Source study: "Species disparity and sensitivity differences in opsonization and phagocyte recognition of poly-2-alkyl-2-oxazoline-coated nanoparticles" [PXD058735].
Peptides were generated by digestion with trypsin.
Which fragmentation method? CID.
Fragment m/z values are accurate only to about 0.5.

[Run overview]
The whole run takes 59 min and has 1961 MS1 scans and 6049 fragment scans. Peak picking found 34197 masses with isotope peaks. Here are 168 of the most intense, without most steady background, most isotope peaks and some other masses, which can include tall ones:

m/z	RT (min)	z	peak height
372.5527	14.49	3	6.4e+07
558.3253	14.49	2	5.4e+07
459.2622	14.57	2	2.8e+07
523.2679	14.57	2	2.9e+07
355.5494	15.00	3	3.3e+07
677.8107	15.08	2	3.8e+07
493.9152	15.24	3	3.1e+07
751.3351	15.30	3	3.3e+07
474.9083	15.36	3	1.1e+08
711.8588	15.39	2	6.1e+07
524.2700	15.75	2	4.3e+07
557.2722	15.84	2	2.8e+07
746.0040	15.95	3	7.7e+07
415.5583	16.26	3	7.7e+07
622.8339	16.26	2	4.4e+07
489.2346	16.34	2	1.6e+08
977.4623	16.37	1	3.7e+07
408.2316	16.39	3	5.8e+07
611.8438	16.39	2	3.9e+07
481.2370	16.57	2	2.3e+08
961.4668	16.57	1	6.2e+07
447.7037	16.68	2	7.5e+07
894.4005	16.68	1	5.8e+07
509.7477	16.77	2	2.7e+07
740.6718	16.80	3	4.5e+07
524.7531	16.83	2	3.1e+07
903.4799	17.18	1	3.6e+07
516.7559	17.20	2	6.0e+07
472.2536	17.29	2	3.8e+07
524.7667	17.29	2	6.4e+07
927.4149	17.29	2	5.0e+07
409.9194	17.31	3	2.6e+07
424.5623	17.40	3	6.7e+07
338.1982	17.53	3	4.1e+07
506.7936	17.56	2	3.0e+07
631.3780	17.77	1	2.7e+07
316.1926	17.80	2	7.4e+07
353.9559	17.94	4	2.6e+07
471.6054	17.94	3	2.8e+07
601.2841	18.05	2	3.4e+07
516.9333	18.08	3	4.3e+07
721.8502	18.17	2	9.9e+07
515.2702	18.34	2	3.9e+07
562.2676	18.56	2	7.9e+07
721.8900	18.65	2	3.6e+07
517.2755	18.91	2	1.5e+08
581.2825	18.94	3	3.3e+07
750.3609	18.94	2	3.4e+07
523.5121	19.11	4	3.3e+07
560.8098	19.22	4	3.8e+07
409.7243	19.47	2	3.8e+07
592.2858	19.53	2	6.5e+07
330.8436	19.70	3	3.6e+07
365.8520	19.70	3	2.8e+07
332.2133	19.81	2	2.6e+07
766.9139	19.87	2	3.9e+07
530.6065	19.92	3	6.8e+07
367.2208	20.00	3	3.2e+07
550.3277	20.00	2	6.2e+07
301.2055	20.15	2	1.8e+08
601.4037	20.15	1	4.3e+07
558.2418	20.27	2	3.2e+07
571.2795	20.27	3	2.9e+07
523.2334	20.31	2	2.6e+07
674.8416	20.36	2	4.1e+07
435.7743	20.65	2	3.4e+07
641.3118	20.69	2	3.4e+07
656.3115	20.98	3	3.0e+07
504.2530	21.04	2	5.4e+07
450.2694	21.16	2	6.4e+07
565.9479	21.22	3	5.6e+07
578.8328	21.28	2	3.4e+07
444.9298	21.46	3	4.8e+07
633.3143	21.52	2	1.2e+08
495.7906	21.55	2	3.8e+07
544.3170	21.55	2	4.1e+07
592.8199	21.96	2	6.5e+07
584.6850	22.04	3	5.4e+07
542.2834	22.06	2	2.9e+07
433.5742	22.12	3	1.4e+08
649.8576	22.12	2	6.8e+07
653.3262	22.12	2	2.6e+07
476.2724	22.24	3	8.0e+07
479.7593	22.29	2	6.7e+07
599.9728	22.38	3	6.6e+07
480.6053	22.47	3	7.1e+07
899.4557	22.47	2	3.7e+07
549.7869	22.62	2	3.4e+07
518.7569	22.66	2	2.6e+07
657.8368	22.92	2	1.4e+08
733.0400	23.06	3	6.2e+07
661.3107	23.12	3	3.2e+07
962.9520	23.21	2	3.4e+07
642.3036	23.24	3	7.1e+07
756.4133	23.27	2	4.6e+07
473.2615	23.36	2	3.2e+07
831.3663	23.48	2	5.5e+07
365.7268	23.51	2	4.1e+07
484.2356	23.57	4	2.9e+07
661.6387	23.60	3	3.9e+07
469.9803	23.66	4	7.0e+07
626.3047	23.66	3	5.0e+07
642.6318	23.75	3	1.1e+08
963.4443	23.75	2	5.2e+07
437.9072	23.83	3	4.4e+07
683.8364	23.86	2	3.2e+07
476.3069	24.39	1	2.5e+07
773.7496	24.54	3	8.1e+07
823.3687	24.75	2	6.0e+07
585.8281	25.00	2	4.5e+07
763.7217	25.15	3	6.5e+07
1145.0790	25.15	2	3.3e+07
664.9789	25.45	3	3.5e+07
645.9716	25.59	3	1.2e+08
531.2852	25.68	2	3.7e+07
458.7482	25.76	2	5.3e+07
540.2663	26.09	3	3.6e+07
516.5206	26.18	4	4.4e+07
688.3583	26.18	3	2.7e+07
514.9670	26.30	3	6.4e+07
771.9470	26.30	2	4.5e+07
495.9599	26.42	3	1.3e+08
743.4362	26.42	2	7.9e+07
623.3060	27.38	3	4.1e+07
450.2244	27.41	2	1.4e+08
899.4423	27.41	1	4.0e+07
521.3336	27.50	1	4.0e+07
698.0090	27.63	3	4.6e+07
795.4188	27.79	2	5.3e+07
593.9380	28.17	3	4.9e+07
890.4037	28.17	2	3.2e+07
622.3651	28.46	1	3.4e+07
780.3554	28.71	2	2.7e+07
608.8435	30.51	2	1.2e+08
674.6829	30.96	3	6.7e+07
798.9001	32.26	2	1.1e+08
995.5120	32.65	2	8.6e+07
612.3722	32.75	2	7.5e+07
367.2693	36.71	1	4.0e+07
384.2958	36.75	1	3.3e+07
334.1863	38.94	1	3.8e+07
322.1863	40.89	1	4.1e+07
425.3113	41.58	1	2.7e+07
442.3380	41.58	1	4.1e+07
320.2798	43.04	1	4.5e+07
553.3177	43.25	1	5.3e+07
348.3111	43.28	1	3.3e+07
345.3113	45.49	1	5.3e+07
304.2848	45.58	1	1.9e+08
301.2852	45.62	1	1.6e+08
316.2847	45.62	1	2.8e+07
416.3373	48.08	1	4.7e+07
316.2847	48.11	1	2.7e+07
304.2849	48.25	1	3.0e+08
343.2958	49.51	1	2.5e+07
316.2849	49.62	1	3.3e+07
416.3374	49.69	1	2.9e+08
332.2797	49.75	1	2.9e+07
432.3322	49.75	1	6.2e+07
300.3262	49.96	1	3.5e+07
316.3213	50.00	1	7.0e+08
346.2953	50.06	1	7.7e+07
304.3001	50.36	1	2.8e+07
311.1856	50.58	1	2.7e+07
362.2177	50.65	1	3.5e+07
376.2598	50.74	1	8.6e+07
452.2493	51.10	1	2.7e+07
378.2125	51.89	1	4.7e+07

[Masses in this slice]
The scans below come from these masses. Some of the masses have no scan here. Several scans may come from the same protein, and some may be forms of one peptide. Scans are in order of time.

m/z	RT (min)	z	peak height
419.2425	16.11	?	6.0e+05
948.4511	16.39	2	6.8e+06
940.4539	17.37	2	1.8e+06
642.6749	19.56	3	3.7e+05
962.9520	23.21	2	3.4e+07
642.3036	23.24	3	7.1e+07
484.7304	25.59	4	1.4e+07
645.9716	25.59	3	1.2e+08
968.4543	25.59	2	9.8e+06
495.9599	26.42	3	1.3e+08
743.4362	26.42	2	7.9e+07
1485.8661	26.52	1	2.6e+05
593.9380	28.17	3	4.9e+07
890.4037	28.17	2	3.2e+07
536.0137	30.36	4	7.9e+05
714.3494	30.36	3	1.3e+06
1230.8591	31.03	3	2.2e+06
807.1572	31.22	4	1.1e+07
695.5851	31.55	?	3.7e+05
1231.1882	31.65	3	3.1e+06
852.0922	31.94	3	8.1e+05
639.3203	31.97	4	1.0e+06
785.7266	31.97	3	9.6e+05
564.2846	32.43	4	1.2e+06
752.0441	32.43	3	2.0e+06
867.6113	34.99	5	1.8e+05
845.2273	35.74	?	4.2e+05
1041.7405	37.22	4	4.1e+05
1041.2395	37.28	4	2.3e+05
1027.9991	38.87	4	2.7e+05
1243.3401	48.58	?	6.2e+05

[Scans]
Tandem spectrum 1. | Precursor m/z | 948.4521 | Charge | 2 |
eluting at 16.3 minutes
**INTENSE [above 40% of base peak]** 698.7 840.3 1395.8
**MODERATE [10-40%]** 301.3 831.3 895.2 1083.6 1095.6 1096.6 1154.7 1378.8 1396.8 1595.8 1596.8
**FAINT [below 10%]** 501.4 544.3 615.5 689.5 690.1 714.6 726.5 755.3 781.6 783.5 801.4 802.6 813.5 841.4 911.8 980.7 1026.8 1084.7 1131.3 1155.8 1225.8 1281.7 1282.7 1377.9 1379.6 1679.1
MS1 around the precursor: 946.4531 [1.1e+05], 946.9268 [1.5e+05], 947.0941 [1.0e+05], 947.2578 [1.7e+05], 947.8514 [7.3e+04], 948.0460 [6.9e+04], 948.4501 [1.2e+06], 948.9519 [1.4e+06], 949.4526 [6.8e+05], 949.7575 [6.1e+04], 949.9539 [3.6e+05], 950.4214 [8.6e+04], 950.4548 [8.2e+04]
Assigned peaks:
301.3 y3
501.4 b5
544.3 y6
615.5 y7
689.5 y16-H2O^2
698.7 y16^2
726.5 y8-H2O
755.3 y17^2
801.4 y9
802.6 y9+i
813.5 b9
831.3 y19-H2O^2
840.3 y19^2
1026.8 y11
1083.6 y12
1084.7 y12+i
1095.6 b12
1096.6 b12+i
1154.7 y13
1155.8 y13+i
1225.8 y14
1281.7 b14
1282.7 y15
1377.9 y16-H2O
1378.8 y16-NH3
1395.8 y16
1396.8 y16+i
1595.8 b18
1596.8 b18+i
1679.1 y19
Assignment: GC(cam)P(ox)GLP(ox)GAAGPKGEAGADGPK
Conf.: likely, 75%
Lower-ranked matches: none of these - long shot, 25%

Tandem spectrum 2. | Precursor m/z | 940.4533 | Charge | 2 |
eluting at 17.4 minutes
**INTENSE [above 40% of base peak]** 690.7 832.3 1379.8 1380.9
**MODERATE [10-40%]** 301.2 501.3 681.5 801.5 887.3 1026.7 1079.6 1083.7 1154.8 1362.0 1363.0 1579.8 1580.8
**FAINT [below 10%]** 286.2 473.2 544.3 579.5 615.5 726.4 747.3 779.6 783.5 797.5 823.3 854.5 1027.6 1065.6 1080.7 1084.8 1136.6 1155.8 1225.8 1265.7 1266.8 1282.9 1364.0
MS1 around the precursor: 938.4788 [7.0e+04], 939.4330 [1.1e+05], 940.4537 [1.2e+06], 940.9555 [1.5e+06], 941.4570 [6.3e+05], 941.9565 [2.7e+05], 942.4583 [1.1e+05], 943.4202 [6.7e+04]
Assigned peaks:
301.2 y3
501.3 b5
544.3 y6
615.5 y7
681.5 y16-H2O^2
690.7 y16^2
726.4 b8
747.3 y17^2
779.6 b9-H2O
783.5 y9-H2O
797.5 b9
801.5 y9
823.3 y19-H2O^2
832.3 y19^2
854.5 b10
1026.7 y11
1027.6 y11+i
1065.6 y12-H2O
1079.6 b12
1080.7 b12+i
1083.7 y12
1084.8 y12+i
1154.8 y13
1155.8 y13+i
1225.8 y14
1282.9 y15
1379.8 y16
1380.9 y16+i
1579.8 b18
1580.8 b18+i
Assignment: GC(cam)P(ox)GLPGAAGPKGEAGADGPK
Conf.: likely, 70%
Lower-ranked matches: none of these - long shot, 30%

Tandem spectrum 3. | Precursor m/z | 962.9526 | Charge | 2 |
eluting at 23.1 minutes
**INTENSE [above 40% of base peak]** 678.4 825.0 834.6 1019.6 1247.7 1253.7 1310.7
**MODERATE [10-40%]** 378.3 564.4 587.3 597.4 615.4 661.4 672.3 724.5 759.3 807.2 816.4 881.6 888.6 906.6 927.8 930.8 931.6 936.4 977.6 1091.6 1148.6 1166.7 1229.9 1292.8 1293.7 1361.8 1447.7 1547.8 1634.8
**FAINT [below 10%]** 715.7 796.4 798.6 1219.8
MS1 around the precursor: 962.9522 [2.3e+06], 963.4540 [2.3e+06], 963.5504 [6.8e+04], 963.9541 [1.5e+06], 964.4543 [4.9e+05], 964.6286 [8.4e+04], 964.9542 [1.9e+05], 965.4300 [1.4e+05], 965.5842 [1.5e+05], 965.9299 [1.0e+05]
Assigned peaks:
378.3 y4
564.4 y5
597.4 b6-H2O
615.4 b6
661.4 y6-NH3
672.3 b7
678.4 y6
724.5 y14^2
796.4 y16^2
825.0 y17^2
834.6 y8
881.6 y18^2
888.6 b9-H2O
906.6 b9
931.6 y9-NH3
977.6 b10
1019.6 y10
1091.6 b11
1148.6 b12
1166.7 y11
1247.7 b13
1253.7 y12
1292.8 y13-H2O
1293.7 y13-NH3
1310.7 y13
1361.8 b14
1447.7 y14
1547.8 b15
1634.8 b16
Assignment: YLGGSHGSFANGVNWSSGK
Conf.: near certain, 99%

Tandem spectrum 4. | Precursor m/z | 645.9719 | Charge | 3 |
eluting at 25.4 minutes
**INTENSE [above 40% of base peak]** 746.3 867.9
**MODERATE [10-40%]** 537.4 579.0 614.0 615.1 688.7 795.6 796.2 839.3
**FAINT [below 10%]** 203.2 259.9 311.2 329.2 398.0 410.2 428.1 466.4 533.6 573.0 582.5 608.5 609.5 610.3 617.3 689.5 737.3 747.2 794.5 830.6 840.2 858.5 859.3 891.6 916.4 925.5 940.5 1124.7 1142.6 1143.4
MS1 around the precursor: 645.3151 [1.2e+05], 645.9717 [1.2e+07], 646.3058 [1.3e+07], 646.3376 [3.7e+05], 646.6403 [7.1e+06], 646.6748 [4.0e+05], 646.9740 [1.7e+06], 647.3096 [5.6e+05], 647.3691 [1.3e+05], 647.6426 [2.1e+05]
Assigned peaks:
203.2 b2
329.2 b4-H2O
398.0 y6^2
466.4 y3
533.6 y8^2
537.4 y4
579.0 y14^3
608.5 y5
609.5 y5+i
615.1 y9^2
617.3 y15^3
688.7 y10^2
746.3 y11^2
794.5 y6
795.6 y12^2
839.3 y13^2
858.5 y14-H2O^2
891.6 y7-H2O
1142.6 b10
Assignment: SDGSVDFYRDWAAYKR
Conf.: near certain, 99%

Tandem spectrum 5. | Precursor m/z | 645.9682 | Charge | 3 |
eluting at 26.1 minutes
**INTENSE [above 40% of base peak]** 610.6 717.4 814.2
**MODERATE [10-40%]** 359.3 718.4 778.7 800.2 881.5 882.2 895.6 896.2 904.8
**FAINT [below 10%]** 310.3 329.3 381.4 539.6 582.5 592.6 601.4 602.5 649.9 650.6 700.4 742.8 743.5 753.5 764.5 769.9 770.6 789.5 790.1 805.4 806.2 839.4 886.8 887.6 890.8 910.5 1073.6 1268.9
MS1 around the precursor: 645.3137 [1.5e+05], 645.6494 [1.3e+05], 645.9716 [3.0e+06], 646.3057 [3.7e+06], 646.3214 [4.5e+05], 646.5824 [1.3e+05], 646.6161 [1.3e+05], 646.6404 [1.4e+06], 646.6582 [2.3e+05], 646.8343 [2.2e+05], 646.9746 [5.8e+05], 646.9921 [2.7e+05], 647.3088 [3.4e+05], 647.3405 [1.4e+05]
Assigned peaks:
310.3 y2
359.3 b3
381.4 y3
592.6 b10^2
601.4 y9-H2O^2
610.6 y9^2
649.9 b11^2
700.4 b7-NH3
717.4 b7 or y11^2
742.8 b12^2
753.5 y6
778.7 b13^2
789.5 y13^2
814.2 b14^2
881.5 y15-H2O^2
890.8 y15^2
895.6 b15^2
Assignment: RSDGSVDFYRDWAAYK
Conf.: very likely, 90%

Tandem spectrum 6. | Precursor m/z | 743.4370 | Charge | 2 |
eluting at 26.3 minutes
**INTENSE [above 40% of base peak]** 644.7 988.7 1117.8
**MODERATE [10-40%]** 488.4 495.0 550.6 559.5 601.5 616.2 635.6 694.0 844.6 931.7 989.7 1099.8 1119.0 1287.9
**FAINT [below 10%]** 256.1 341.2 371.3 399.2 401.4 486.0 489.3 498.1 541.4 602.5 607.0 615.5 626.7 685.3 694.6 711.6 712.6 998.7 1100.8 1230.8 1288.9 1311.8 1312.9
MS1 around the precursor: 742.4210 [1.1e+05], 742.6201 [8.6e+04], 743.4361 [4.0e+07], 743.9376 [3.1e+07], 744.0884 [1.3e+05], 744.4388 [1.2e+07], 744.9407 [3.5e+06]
Assigned peaks:
401.4 y3
486.0 y9-H2O^2
488.4 y4
489.3 y4+i
495.0 y9^2
550.6 y10-H2O^2
559.5 y10^2
601.5 y5
602.5 y5+i
607.0 y11-H2O^2
616.2 y11^2
635.6 y12-H2O^2
644.7 y12^2
694.0 y13^2
711.6 y6-H2O
712.6 y6-NH3
844.6 y7
931.7 y8
988.7 y9
989.7 y9+i
998.7 b10
1099.8 y10-H2O
1100.8 y10-H2O+i
1117.8 y10
1119.0 y10+i
1230.8 y11
1287.9 y12
1288.9 y12+i
1311.8 b13
1312.9 b13+i
Assignment: VVGLEGSDKLSILR
Conf.: near certain, 99%

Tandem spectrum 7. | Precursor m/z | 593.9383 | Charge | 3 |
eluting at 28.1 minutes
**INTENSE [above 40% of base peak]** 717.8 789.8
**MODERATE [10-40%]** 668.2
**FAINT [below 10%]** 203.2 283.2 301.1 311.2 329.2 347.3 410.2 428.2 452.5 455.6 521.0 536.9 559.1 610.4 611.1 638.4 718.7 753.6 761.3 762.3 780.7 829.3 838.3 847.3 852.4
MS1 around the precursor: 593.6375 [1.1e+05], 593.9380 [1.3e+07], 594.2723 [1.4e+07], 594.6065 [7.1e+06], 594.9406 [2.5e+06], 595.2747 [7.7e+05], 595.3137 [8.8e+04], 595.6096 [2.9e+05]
Against scan 5, the neutral mass is about 156.09 Da lighter. Shared peaks include scan 5's y9^2 and y13^2. Shifted by that mass: that scan's b3 to 203.2 (b2 here).
Assigned peaks:
203.2 b2
329.2 b4-H2O
455.6 y7^2
536.9 y8^2
610.4 y9^2
668.2 y10^2
717.8 y11^2
761.3 y12^2
780.7 y13-H2O^2
789.8 y13^2
847.3 y14^2
Assignment: SDGSVDFYRDWAAYK
Conf.: near certain, 99%

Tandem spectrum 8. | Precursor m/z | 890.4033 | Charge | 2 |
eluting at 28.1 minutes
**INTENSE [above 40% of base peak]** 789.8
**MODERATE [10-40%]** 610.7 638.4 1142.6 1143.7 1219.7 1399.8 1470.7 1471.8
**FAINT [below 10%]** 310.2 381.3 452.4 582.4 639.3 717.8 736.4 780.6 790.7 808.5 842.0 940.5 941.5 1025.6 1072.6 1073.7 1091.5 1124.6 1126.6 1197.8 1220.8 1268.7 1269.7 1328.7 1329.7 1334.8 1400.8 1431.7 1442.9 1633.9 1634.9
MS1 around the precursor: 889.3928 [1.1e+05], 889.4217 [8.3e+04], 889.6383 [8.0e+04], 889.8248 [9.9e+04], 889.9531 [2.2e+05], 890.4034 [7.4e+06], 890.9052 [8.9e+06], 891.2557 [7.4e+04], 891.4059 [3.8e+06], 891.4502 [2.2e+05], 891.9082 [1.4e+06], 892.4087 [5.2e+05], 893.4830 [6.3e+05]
Against scan 5, the neutral mass is about 156.09 Da lighter. Recurring here: scan 5's y2, y3, y9^2 and y13^2.
Assigned peaks:
310.2 y2
381.3 y3
452.4 y4
610.7 y9^2
638.4 y5
639.3 y5+i
736.4 y6-NH3
780.6 y13-H2O^2
789.8 y13^2
1072.6 y8
1073.7 y8+i
1124.6 b10-H2O
1142.6 b10
1143.7 b10+i
1219.7 y9
1220.8 y9+i
1328.7 b11
1329.7 b11+i
1334.8 y10
1399.8 b12
1400.8 b12+i
1470.7 b13
1471.8 b13+i
1633.9 b14
1634.9 b14+i
Assignment: SDGSVDFYRDWAAYK
Conf.: near certain, 99%

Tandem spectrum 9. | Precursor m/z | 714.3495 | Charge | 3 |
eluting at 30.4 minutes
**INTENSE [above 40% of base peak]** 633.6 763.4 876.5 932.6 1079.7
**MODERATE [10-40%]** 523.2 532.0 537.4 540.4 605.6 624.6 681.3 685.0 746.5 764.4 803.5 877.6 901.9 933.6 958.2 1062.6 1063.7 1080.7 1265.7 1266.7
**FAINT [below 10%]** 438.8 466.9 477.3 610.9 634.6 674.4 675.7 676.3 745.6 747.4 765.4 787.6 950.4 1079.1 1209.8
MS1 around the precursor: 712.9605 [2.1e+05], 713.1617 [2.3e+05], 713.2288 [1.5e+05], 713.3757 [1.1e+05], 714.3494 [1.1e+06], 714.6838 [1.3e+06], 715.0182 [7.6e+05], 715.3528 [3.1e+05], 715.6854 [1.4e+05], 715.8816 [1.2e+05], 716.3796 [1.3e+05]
Assigned peaks:
438.8 y8^2
466.9 b9^2
477.3 y4
532.0 y9^2
540.4 b10^2
605.6 y10^2
624.6 b11-H2O^2
633.6 b11^2
685.0 b18^3
746.5 b7
747.4 b7+i
763.4 y7
764.4 y7+i
803.5 b8
876.5 y8
877.6 y8+i
932.6 b9
933.6 b9+i
958.2 b17^2
1062.6 y9
1063.7 y9+i
1079.7 b10
1080.7 b10+i
1209.8 y10
1265.7 b11
1266.7 b11+i
Assignment: RGFGSQLGEFWLGNDHIHA
Conf.: near certain, 99%

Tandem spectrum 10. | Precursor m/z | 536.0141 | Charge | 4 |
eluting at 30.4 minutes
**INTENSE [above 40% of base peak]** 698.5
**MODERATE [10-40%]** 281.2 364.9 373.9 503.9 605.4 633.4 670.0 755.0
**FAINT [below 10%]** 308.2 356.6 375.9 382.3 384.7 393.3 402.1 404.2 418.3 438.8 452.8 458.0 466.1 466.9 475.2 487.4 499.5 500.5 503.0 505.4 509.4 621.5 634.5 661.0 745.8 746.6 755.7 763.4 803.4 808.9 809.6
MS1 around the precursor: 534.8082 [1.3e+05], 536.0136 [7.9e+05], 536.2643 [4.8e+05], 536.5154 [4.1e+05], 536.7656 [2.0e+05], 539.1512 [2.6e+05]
Same neutral mass as scan 9, in a different charge state and at about the same time. Shared peaks include that scan's b8, b9^2 and y7.
Assigned peaks:
364.9 b7-H2O^2
373.9 b7^2
418.3 b4
466.9 b9^2
503.9 y13^3
505.4 b5
605.4 y10^2 or a6
633.4 b6 or b11^2
670.0 y11^2
698.5 y12^2
755.0 y13^2
763.4 y7
803.4 b8
Assignment: RGFGSQLGEFWLGNDHIHA
Conf.: very likely, 90%

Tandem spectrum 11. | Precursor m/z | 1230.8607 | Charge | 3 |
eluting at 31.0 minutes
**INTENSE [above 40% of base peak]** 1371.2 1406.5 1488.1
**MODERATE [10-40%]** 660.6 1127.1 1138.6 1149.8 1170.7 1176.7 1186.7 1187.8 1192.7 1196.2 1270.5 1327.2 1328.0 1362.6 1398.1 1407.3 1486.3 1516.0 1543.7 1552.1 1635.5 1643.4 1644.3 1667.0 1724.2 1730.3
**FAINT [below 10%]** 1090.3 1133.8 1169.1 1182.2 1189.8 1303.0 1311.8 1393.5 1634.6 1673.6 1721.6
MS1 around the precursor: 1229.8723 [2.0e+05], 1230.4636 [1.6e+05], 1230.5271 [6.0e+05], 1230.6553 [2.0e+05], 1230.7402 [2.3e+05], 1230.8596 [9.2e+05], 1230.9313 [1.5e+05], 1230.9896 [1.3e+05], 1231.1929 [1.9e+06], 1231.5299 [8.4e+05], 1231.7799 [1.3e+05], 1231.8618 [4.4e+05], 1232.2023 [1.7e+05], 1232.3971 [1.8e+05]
Assigned peaks:
660.6 y6
1127.1 b19-H2O^2
1398.1 b23^2
1516.0 b25^2
1667.0 y28^2
1673.6 b28^2
1724.2 y29^2
1730.3 b29^2
Assignment: QDNDQYASNC(cam)AVLYQGAWWYNSC(cam)HVSNLNGR
Conf.: toss-up, 60%
Lower-ranked matches: none of these - toss-up, 40%

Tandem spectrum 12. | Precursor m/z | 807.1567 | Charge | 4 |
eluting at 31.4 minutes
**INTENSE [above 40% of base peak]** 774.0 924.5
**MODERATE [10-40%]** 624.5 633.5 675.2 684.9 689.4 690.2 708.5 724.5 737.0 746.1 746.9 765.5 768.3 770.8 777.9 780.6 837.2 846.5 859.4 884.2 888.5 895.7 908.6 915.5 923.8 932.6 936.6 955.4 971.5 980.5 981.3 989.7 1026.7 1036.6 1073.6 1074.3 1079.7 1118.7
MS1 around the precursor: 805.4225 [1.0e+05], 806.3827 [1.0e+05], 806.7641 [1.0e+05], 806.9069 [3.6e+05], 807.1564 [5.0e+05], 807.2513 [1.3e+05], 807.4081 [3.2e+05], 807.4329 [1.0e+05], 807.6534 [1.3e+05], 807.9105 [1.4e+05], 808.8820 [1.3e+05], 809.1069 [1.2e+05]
Assigned peaks:
633.5 b6 or b11^2
689.4 y6
846.5 b23^3
888.5 y8
895.7 y16^2
932.6 b9
980.5 y18^2
989.7 y9
1026.7 b18^2
1073.6 y19^2
1079.7 b10
1118.7 b20^2
Assignment: RGFGSQLGEFWLGNDHIHALTAQGTNELR at M+1
Conf.: very likely, 95%

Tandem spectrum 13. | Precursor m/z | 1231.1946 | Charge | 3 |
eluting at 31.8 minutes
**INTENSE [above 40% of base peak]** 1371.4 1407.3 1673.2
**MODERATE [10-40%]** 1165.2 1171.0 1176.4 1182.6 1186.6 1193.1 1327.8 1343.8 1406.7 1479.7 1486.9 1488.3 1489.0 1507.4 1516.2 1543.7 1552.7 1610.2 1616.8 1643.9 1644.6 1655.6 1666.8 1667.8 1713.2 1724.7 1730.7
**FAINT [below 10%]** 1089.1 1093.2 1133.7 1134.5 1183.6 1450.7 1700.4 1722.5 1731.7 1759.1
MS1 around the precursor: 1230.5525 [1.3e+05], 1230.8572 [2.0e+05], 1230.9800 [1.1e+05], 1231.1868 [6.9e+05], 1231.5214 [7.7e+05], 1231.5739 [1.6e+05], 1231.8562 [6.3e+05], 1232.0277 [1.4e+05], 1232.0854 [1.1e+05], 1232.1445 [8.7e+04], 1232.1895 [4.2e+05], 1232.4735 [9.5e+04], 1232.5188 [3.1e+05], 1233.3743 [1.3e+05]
Assigned peaks:
1134.5 y19^2 or b10-NH3
1165.2 b20^2
1182.6 y11-H2O
1183.6 y11-H2O+i
1193.1 y31^3
1371.4 y24^2
1407.3 y25^2
1489.0 y26^2
1552.7 y27^2
1610.2 y28^2
1724.7 y30^2
1730.7 b30^2
1759.1 b31^2
Assignment: DQDNDQYASNCAVLYQGAWWYNSCHVSNLNGR
Conf.: very likely, 90%

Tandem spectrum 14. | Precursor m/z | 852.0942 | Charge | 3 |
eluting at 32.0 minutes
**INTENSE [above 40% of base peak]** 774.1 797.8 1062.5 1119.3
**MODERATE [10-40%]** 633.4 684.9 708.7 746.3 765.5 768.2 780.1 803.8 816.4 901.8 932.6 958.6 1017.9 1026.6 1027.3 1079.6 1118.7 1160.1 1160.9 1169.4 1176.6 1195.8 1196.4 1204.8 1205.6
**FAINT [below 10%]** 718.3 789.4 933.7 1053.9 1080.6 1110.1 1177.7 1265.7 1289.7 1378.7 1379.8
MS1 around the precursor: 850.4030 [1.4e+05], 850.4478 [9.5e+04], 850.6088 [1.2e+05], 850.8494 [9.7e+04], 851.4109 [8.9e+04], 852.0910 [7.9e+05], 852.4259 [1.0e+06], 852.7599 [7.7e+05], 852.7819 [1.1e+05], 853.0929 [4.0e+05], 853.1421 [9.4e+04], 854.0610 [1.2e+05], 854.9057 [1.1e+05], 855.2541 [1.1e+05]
Against scan 9, this peptide measures about 413.23 Da heavier. Recurring here: that scan's b9, b10, b11 and b18^3. Shifted by that mass: that scan's y7 to 1176.6 (y11 here), y8 to 1289.7 (y12 here).
Assigned peaks:
633.4 b6 or b11^2
684.9 b18^3
708.7 b19^3
746.3 b7 or b20^3
780.1 b21^3
803.8 b22^3 or b8
901.8 b16^2
932.6 b9
933.7 b9+i
1026.6 b18^2
1062.5 b19^2
1079.6 b10
1080.6 b10+i
1118.7 b20^2
1160.1 b21-H2O^2
1169.4 b21^2
1176.6 y11
1177.7 y11+i
1195.8 b22-H2O^2
1204.8 b22^2
1265.7 b11
1289.7 y12
1378.7 b12
1379.8 b12+i
Assignment: RGFGSQLGEFWLGNDHIHALTAQ
Conf.: near certain, 99%

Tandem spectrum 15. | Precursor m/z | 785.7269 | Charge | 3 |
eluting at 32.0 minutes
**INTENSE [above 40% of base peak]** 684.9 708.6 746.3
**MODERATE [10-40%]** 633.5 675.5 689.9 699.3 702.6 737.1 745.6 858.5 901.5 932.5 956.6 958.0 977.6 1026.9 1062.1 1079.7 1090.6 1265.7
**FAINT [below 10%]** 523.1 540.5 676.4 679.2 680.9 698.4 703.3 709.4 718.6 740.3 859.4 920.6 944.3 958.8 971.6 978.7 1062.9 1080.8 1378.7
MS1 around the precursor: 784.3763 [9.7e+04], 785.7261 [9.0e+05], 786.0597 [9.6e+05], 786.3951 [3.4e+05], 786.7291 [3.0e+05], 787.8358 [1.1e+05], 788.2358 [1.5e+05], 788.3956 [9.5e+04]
Compared with scan 14, the neutral mass is about 199.10 Da lighter. The two peak together, so the shorter may have broken off the longer in the ion source. Shared peaks include scan 14's b10, b11, b12, b16^2, b18^2, b18^3, b19^2 and b19^3. Moved by the same mass: that scan's y11 to 977.6 (y9 here), y12 to 1090.6 (y10 here).
Assigned peaks:
540.5 b10^2
633.5 b6 or b11^2
680.9 b12-H2O^2
684.9 b18^3
689.9 b12^2
703.3 y12-H2O^2
708.6 b19^3
718.6 b13^2
746.3 b20^3 or b7
901.5 b16^2
920.6 y8
932.5 b9
958.0 b17^2
977.6 y9
978.7 y9+i
1026.9 b18^2
1062.1 b19^2
1079.7 b10
1080.8 b10+i
1090.6 y10
1265.7 b11
1378.7 b12
Assignment: RGFGSQLGEFWLGNDHIHALT
Conf.: near certain, 99%

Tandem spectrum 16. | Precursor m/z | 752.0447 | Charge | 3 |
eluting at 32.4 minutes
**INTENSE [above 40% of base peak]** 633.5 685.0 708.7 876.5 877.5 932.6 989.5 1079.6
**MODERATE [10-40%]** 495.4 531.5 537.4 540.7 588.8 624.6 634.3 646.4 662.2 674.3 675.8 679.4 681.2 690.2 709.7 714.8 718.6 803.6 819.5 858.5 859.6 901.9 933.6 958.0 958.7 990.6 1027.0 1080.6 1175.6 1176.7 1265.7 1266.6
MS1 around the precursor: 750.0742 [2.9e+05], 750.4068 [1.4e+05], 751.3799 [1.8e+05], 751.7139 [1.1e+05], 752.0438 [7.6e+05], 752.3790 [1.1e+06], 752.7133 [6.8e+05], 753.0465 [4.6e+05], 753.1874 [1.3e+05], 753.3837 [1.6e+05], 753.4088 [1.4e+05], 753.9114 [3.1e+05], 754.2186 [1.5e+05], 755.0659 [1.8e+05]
Against scan 15, this peptide measures about 101.05 Da lighter. The peaks in common include that scan's b10, b10^2, b11, b12^2, b13^2, b17^2, b18^3 and b19^3. Shifted by that mass: that scan's y8 to 819.5 (y7 here), y9 to 876.5 (y8 here), y10 to 989.5 (y9 here).
Assigned peaks:
495.4 y9^2
531.5 b10-H2O^2
540.7 b10^2
588.8 y10^2
624.6 b11-H2O^2
633.5 b11^2
662.2 y11^2
681.2 y18^3 or b12-H2O^2
685.0 b18^3
690.2 b12^2
708.7 b19^3
718.6 b13^2
803.6 b8
819.5 y7
858.5 y8-H2O
859.6 y8-H2O+i
876.5 y8
877.5 y8+i
932.6 b9
933.6 b9+i
958.0 b17^2
989.5 y9
990.6 y9+i
1079.6 b10
1080.6 b10+i
1175.6 y10
1176.7 y10+i
1265.7 b11
1266.6 b11+i
Assignment: RGFGSQLGEFWLGNDHIHAL
Conf.: very likely, 90%

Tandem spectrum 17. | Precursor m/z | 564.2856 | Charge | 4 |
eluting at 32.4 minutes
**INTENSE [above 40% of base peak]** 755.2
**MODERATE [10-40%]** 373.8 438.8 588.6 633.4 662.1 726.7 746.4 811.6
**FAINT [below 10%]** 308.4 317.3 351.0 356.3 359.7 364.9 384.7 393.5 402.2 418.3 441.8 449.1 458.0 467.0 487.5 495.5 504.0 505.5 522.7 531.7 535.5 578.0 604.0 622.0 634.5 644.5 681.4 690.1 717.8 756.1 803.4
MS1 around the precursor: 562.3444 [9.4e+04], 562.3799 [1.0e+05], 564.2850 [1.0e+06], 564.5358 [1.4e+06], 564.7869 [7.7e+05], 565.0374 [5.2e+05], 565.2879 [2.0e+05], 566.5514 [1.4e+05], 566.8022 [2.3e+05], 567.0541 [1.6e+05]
The same neutral mass as scan 16, at another charge and at about the same time. Recurring here: scan 16's b8, y9^2, y10^2 and y11^2.
Assigned peaks:
364.9 b7-H2O^2
373.8 b7^2
418.3 b4
438.8 y8^2
467.0 b9^2
495.5 y9^2
588.6 y10^2
633.4 b11^2 or b6
662.1 y11^2
726.7 y12^2
746.4 b7
755.2 y13^2
803.4 b8
811.6 y14^2
Assignment: RGFGSQLGEFWLGNDHIHAL
Conf.: near certain, 99%

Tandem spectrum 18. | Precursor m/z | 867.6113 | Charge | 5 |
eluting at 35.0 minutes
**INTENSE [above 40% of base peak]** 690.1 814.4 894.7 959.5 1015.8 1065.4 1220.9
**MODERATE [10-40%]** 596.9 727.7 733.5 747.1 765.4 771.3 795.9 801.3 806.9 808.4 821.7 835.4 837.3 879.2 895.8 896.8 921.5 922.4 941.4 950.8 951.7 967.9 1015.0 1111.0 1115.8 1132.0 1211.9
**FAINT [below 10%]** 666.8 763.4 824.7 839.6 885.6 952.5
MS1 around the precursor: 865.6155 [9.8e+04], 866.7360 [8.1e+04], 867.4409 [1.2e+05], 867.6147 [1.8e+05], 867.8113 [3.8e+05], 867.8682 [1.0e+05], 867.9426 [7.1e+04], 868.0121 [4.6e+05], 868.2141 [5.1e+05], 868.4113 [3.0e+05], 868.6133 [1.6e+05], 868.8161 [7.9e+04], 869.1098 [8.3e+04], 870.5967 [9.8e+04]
Assigned peaks:
690.1 b12^2
814.4 y21^3
1065.4 y18^2
1115.8 y19^2
1220.9 y21^2
Assignment: GHILSGWHTIYLP(ox)DC(cam)QPLTVLC(cam)DM(ox)DTDGGGWTVFQRR
Conf.: long shot, 20%
Lower-ranked matches: GHILSGWHTIYLPDC(cam)QP(ox)LTVLC(cam)DM(ox)DTDGGGWTVFQRR - long shot, 5%; none of these - likely, 75%
The fragments leave the site open.

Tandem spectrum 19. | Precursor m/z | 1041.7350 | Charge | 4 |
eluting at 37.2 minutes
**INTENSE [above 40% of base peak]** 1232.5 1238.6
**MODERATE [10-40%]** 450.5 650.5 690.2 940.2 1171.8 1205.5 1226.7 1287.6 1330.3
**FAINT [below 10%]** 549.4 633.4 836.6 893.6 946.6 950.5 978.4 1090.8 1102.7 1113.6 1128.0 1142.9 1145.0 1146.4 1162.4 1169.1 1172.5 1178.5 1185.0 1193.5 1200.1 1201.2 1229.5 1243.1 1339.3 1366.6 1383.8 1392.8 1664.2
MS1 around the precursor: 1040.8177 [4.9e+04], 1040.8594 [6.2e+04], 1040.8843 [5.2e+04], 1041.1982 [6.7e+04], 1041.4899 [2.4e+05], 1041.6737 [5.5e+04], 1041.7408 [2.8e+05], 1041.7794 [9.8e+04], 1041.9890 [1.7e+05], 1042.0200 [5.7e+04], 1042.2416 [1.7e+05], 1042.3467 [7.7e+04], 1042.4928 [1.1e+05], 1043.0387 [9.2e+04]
Assigned peaks:
450.5 y3
549.4 y4
650.5 y5
690.2 b12^2
836.6 y6
893.6 y7
940.2 b16^2
950.5 y8
1102.7 b10
1142.9 y20^2
1171.8 b31^3
1205.5 b32^3
1232.5 b33-H2O^3
1238.6 b33^3
1287.6 b34^3
1330.3 b35^3 or b23-H2O^2
1339.3 b23^2
1383.8 y24-H2O^2
1392.8 y24^2
1664.2 b30^2
Assignment: GHILSGWHTIYLPDC(cam)QPLTVLC(cam)DM(ox)DTDGGGWTVFQR at M+2
Conf.: likely, 70%
Lower-ranked matches: GHILSGWHTIYLPDC(cam)Q(deam)PLTVLC(cam)DM(ox)DTDGGGWTVFQR at M+1 - long shot, 10%; GHILSGWHTIYLPDC(cam)QP(ox)LTVLC(cam)DMDTDGGGWTVFQR at M+2 - long shot, 5%; none of these - long shot, 15%

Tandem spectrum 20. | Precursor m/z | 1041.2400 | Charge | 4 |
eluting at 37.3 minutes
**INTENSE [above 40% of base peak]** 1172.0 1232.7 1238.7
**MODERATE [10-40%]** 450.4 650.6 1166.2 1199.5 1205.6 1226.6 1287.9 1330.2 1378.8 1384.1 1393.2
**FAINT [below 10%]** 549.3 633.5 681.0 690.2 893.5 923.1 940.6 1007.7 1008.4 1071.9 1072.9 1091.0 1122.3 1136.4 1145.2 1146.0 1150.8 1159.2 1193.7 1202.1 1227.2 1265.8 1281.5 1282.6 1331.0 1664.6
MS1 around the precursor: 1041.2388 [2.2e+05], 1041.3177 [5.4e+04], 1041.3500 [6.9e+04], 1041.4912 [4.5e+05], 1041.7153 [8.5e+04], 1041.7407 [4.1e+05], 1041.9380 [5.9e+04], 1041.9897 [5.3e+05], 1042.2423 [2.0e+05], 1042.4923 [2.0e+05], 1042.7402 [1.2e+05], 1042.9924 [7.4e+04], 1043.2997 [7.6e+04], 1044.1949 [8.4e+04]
Assigned peaks:
450.4 y3
549.3 y4
633.5 b11^2 or y5-NH3
650.6 y5
690.2 b12^2
893.5 y7
1007.7 y9
1071.9 b28^3
1136.4 b20-H2O^2
1145.2 b20^2
1202.1 b21^2
1205.6 y11-H2O or b32^3
1232.7 b33-H2O^3
1238.7 b33^3
1265.8 b11
1281.5 b22^2 or b34-H2O^3
1330.2 b35^3 or b23-H2O^2
1378.8 b12
1384.1 y24-H2O^2 or y24-NH3^2
Assignment: GHILSGWHTIYLPDC(cam)QPLTVLC(cam)DM(ox)DTDGGGWTVFQR
Conf.: very likely, 90%

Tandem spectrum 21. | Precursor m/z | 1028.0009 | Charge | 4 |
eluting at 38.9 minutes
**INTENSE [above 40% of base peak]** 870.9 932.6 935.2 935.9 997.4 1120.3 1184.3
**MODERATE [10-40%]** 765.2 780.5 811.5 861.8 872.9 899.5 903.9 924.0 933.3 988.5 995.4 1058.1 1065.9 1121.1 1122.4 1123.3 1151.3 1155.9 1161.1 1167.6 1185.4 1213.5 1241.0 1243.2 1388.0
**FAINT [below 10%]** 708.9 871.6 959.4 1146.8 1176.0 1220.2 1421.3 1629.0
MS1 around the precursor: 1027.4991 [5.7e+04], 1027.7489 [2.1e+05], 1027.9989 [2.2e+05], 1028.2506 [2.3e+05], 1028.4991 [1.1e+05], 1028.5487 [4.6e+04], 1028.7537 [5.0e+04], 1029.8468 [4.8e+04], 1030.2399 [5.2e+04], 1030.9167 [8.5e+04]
Assigned peaks:
811.5 y15^2
870.9 b15^2
899.5 b16^2
903.9 y17^2
932.6 y18^2
935.2 b17^2
959.4 b9-H2O
997.4 y19^2
1058.1 b19^2
1120.3 y21^2
1122.4 b20^2
1146.8 y22-H2O^2
1151.3 b21^2
1155.9 y22^2
1184.3 y23^2
1241.0 y24^2
Assignment: SFQVADEAEKYM(ox)LVLGAFVEGNAGDSLTSHNNSLFTTK at M+2
Conf.: toss-up, 60%
Lower-ranked matches: SFQVADEAEKYM(ox)LVLGAFVEGN(deam)AGDSLTSHNNSLFTTK at M+1 - long shot, 15%; SFQVADEAEKYM(ox)LVLGAFVEGNAGDSLTSHN(deam)NSLFTTK at M+1 - long shot, 10%; SFQVADEAEKYM(ox)LVLGAFVEGNAGDSLTSHNN(deam)SLFTTK at M+1 - long shot, 5%
Either deamidation, or the instrument picked a heavier isotope.

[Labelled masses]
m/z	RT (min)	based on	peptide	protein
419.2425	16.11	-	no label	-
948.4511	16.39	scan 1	GC(cam)P(ox)GLP(ox)GAAGPKGEAGADGPK (uncertain)	a variant or close relative of FCN2, if the peptide is right
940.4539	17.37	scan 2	GC(cam)P(ox)GLPGAAGPKGEAGADGPK (uncertain)	a variant or close relative of FCN2, if the peptide is right
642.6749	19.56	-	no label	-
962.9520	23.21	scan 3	YLGGSHGSFANGVNWSSGK	FCN2
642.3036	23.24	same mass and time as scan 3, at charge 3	YLGGSHGSFANGVNWSSGK	FCN2
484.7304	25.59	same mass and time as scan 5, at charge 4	RSDGSVDFYRDWAAYK	FCN2 (or a close relative)
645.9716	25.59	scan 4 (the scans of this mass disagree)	SDGSVDFYRDWAAYKR	FCN2 (or a close relative)
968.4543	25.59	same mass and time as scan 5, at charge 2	RSDGSVDFYRDWAAYK	FCN2 (or a close relative)
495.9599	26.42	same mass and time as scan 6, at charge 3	VVGLEGSDKLSILR	FCN2 (or a close relative)
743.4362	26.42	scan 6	VVGLEGSDKLSILR	FCN2 (or a close relative)
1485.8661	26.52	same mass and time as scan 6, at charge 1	VVGLEGSDKLSILR	FCN2 (or a close relative)
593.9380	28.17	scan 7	SDGSVDFYRDWAAYK	FCN2 (or a close relative)
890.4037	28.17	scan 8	SDGSVDFYRDWAAYK	FCN2 (or a close relative)
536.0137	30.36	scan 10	RGFGSQLGEFWLGNDHIHA	FCN2 (or a close relative)
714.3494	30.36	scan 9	RGFGSQLGEFWLGNDHIHA	FCN2 (or a close relative)
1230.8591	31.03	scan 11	QDNDQYASNC(cam)AVLYQGAWWYNSC(cam)HVSNLNGR (uncertain)	FCN2, if the peptide is right
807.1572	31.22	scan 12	RGFGSQLGEFWLGNDHIHALTAQGTNELR at M+1	FCN2
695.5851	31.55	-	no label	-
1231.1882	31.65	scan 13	DQDNDQYASNCAVLYQGAWWYNSCHVSNLNGR	FCN2
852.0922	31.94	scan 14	RGFGSQLGEFWLGNDHIHALTAQ	FCN2 (or a close relative)
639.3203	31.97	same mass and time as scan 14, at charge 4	RGFGSQLGEFWLGNDHIHALTAQ	FCN2 (or a close relative)
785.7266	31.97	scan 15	RGFGSQLGEFWLGNDHIHALT	FCN2 (or a close relative)
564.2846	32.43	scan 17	RGFGSQLGEFWLGNDHIHAL	FCN2 (or a close relative)
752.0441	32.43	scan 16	RGFGSQLGEFWLGNDHIHAL	FCN2 (or a close relative)
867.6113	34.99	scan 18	GHILSGWHTIYLP(ox)DC(cam)QPLTVLC(cam)DM(ox)DTDGGGWTVFQRR (only a guess)	FCN2, if the peptide is right
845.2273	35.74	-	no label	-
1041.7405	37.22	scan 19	GHILSGWHTIYLPDC(cam)QPLTVLC(cam)DM(ox)DTDGGGWTVFQR at M+2 (modification uncertain)	FCN2
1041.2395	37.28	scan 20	GHILSGWHTIYLPDC(cam)QPLTVLC(cam)DM(ox)DTDGGGWTVFQR	FCN2
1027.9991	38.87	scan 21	SFQVADEAEKYM(ox)LVLGAFVEGNAGDSLTSHNNSLFTTK at M+2 (uncertain)	FCN2
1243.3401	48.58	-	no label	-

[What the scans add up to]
- Scans 3, 4, 5, 6, 7, 8, 9, 10, 12, 13, 14, 15, 16, 17, 19, 20 and 21: 13 peptides of Ficolin-2 (FCN2, Q29041, Sus scrofa). These scans cover residues 35-48, 122-202 and 219-307 of its 323 residues. 8 of the peptides could also come from a close relative. Scans 1, 2, 11 and 18 may belong here too.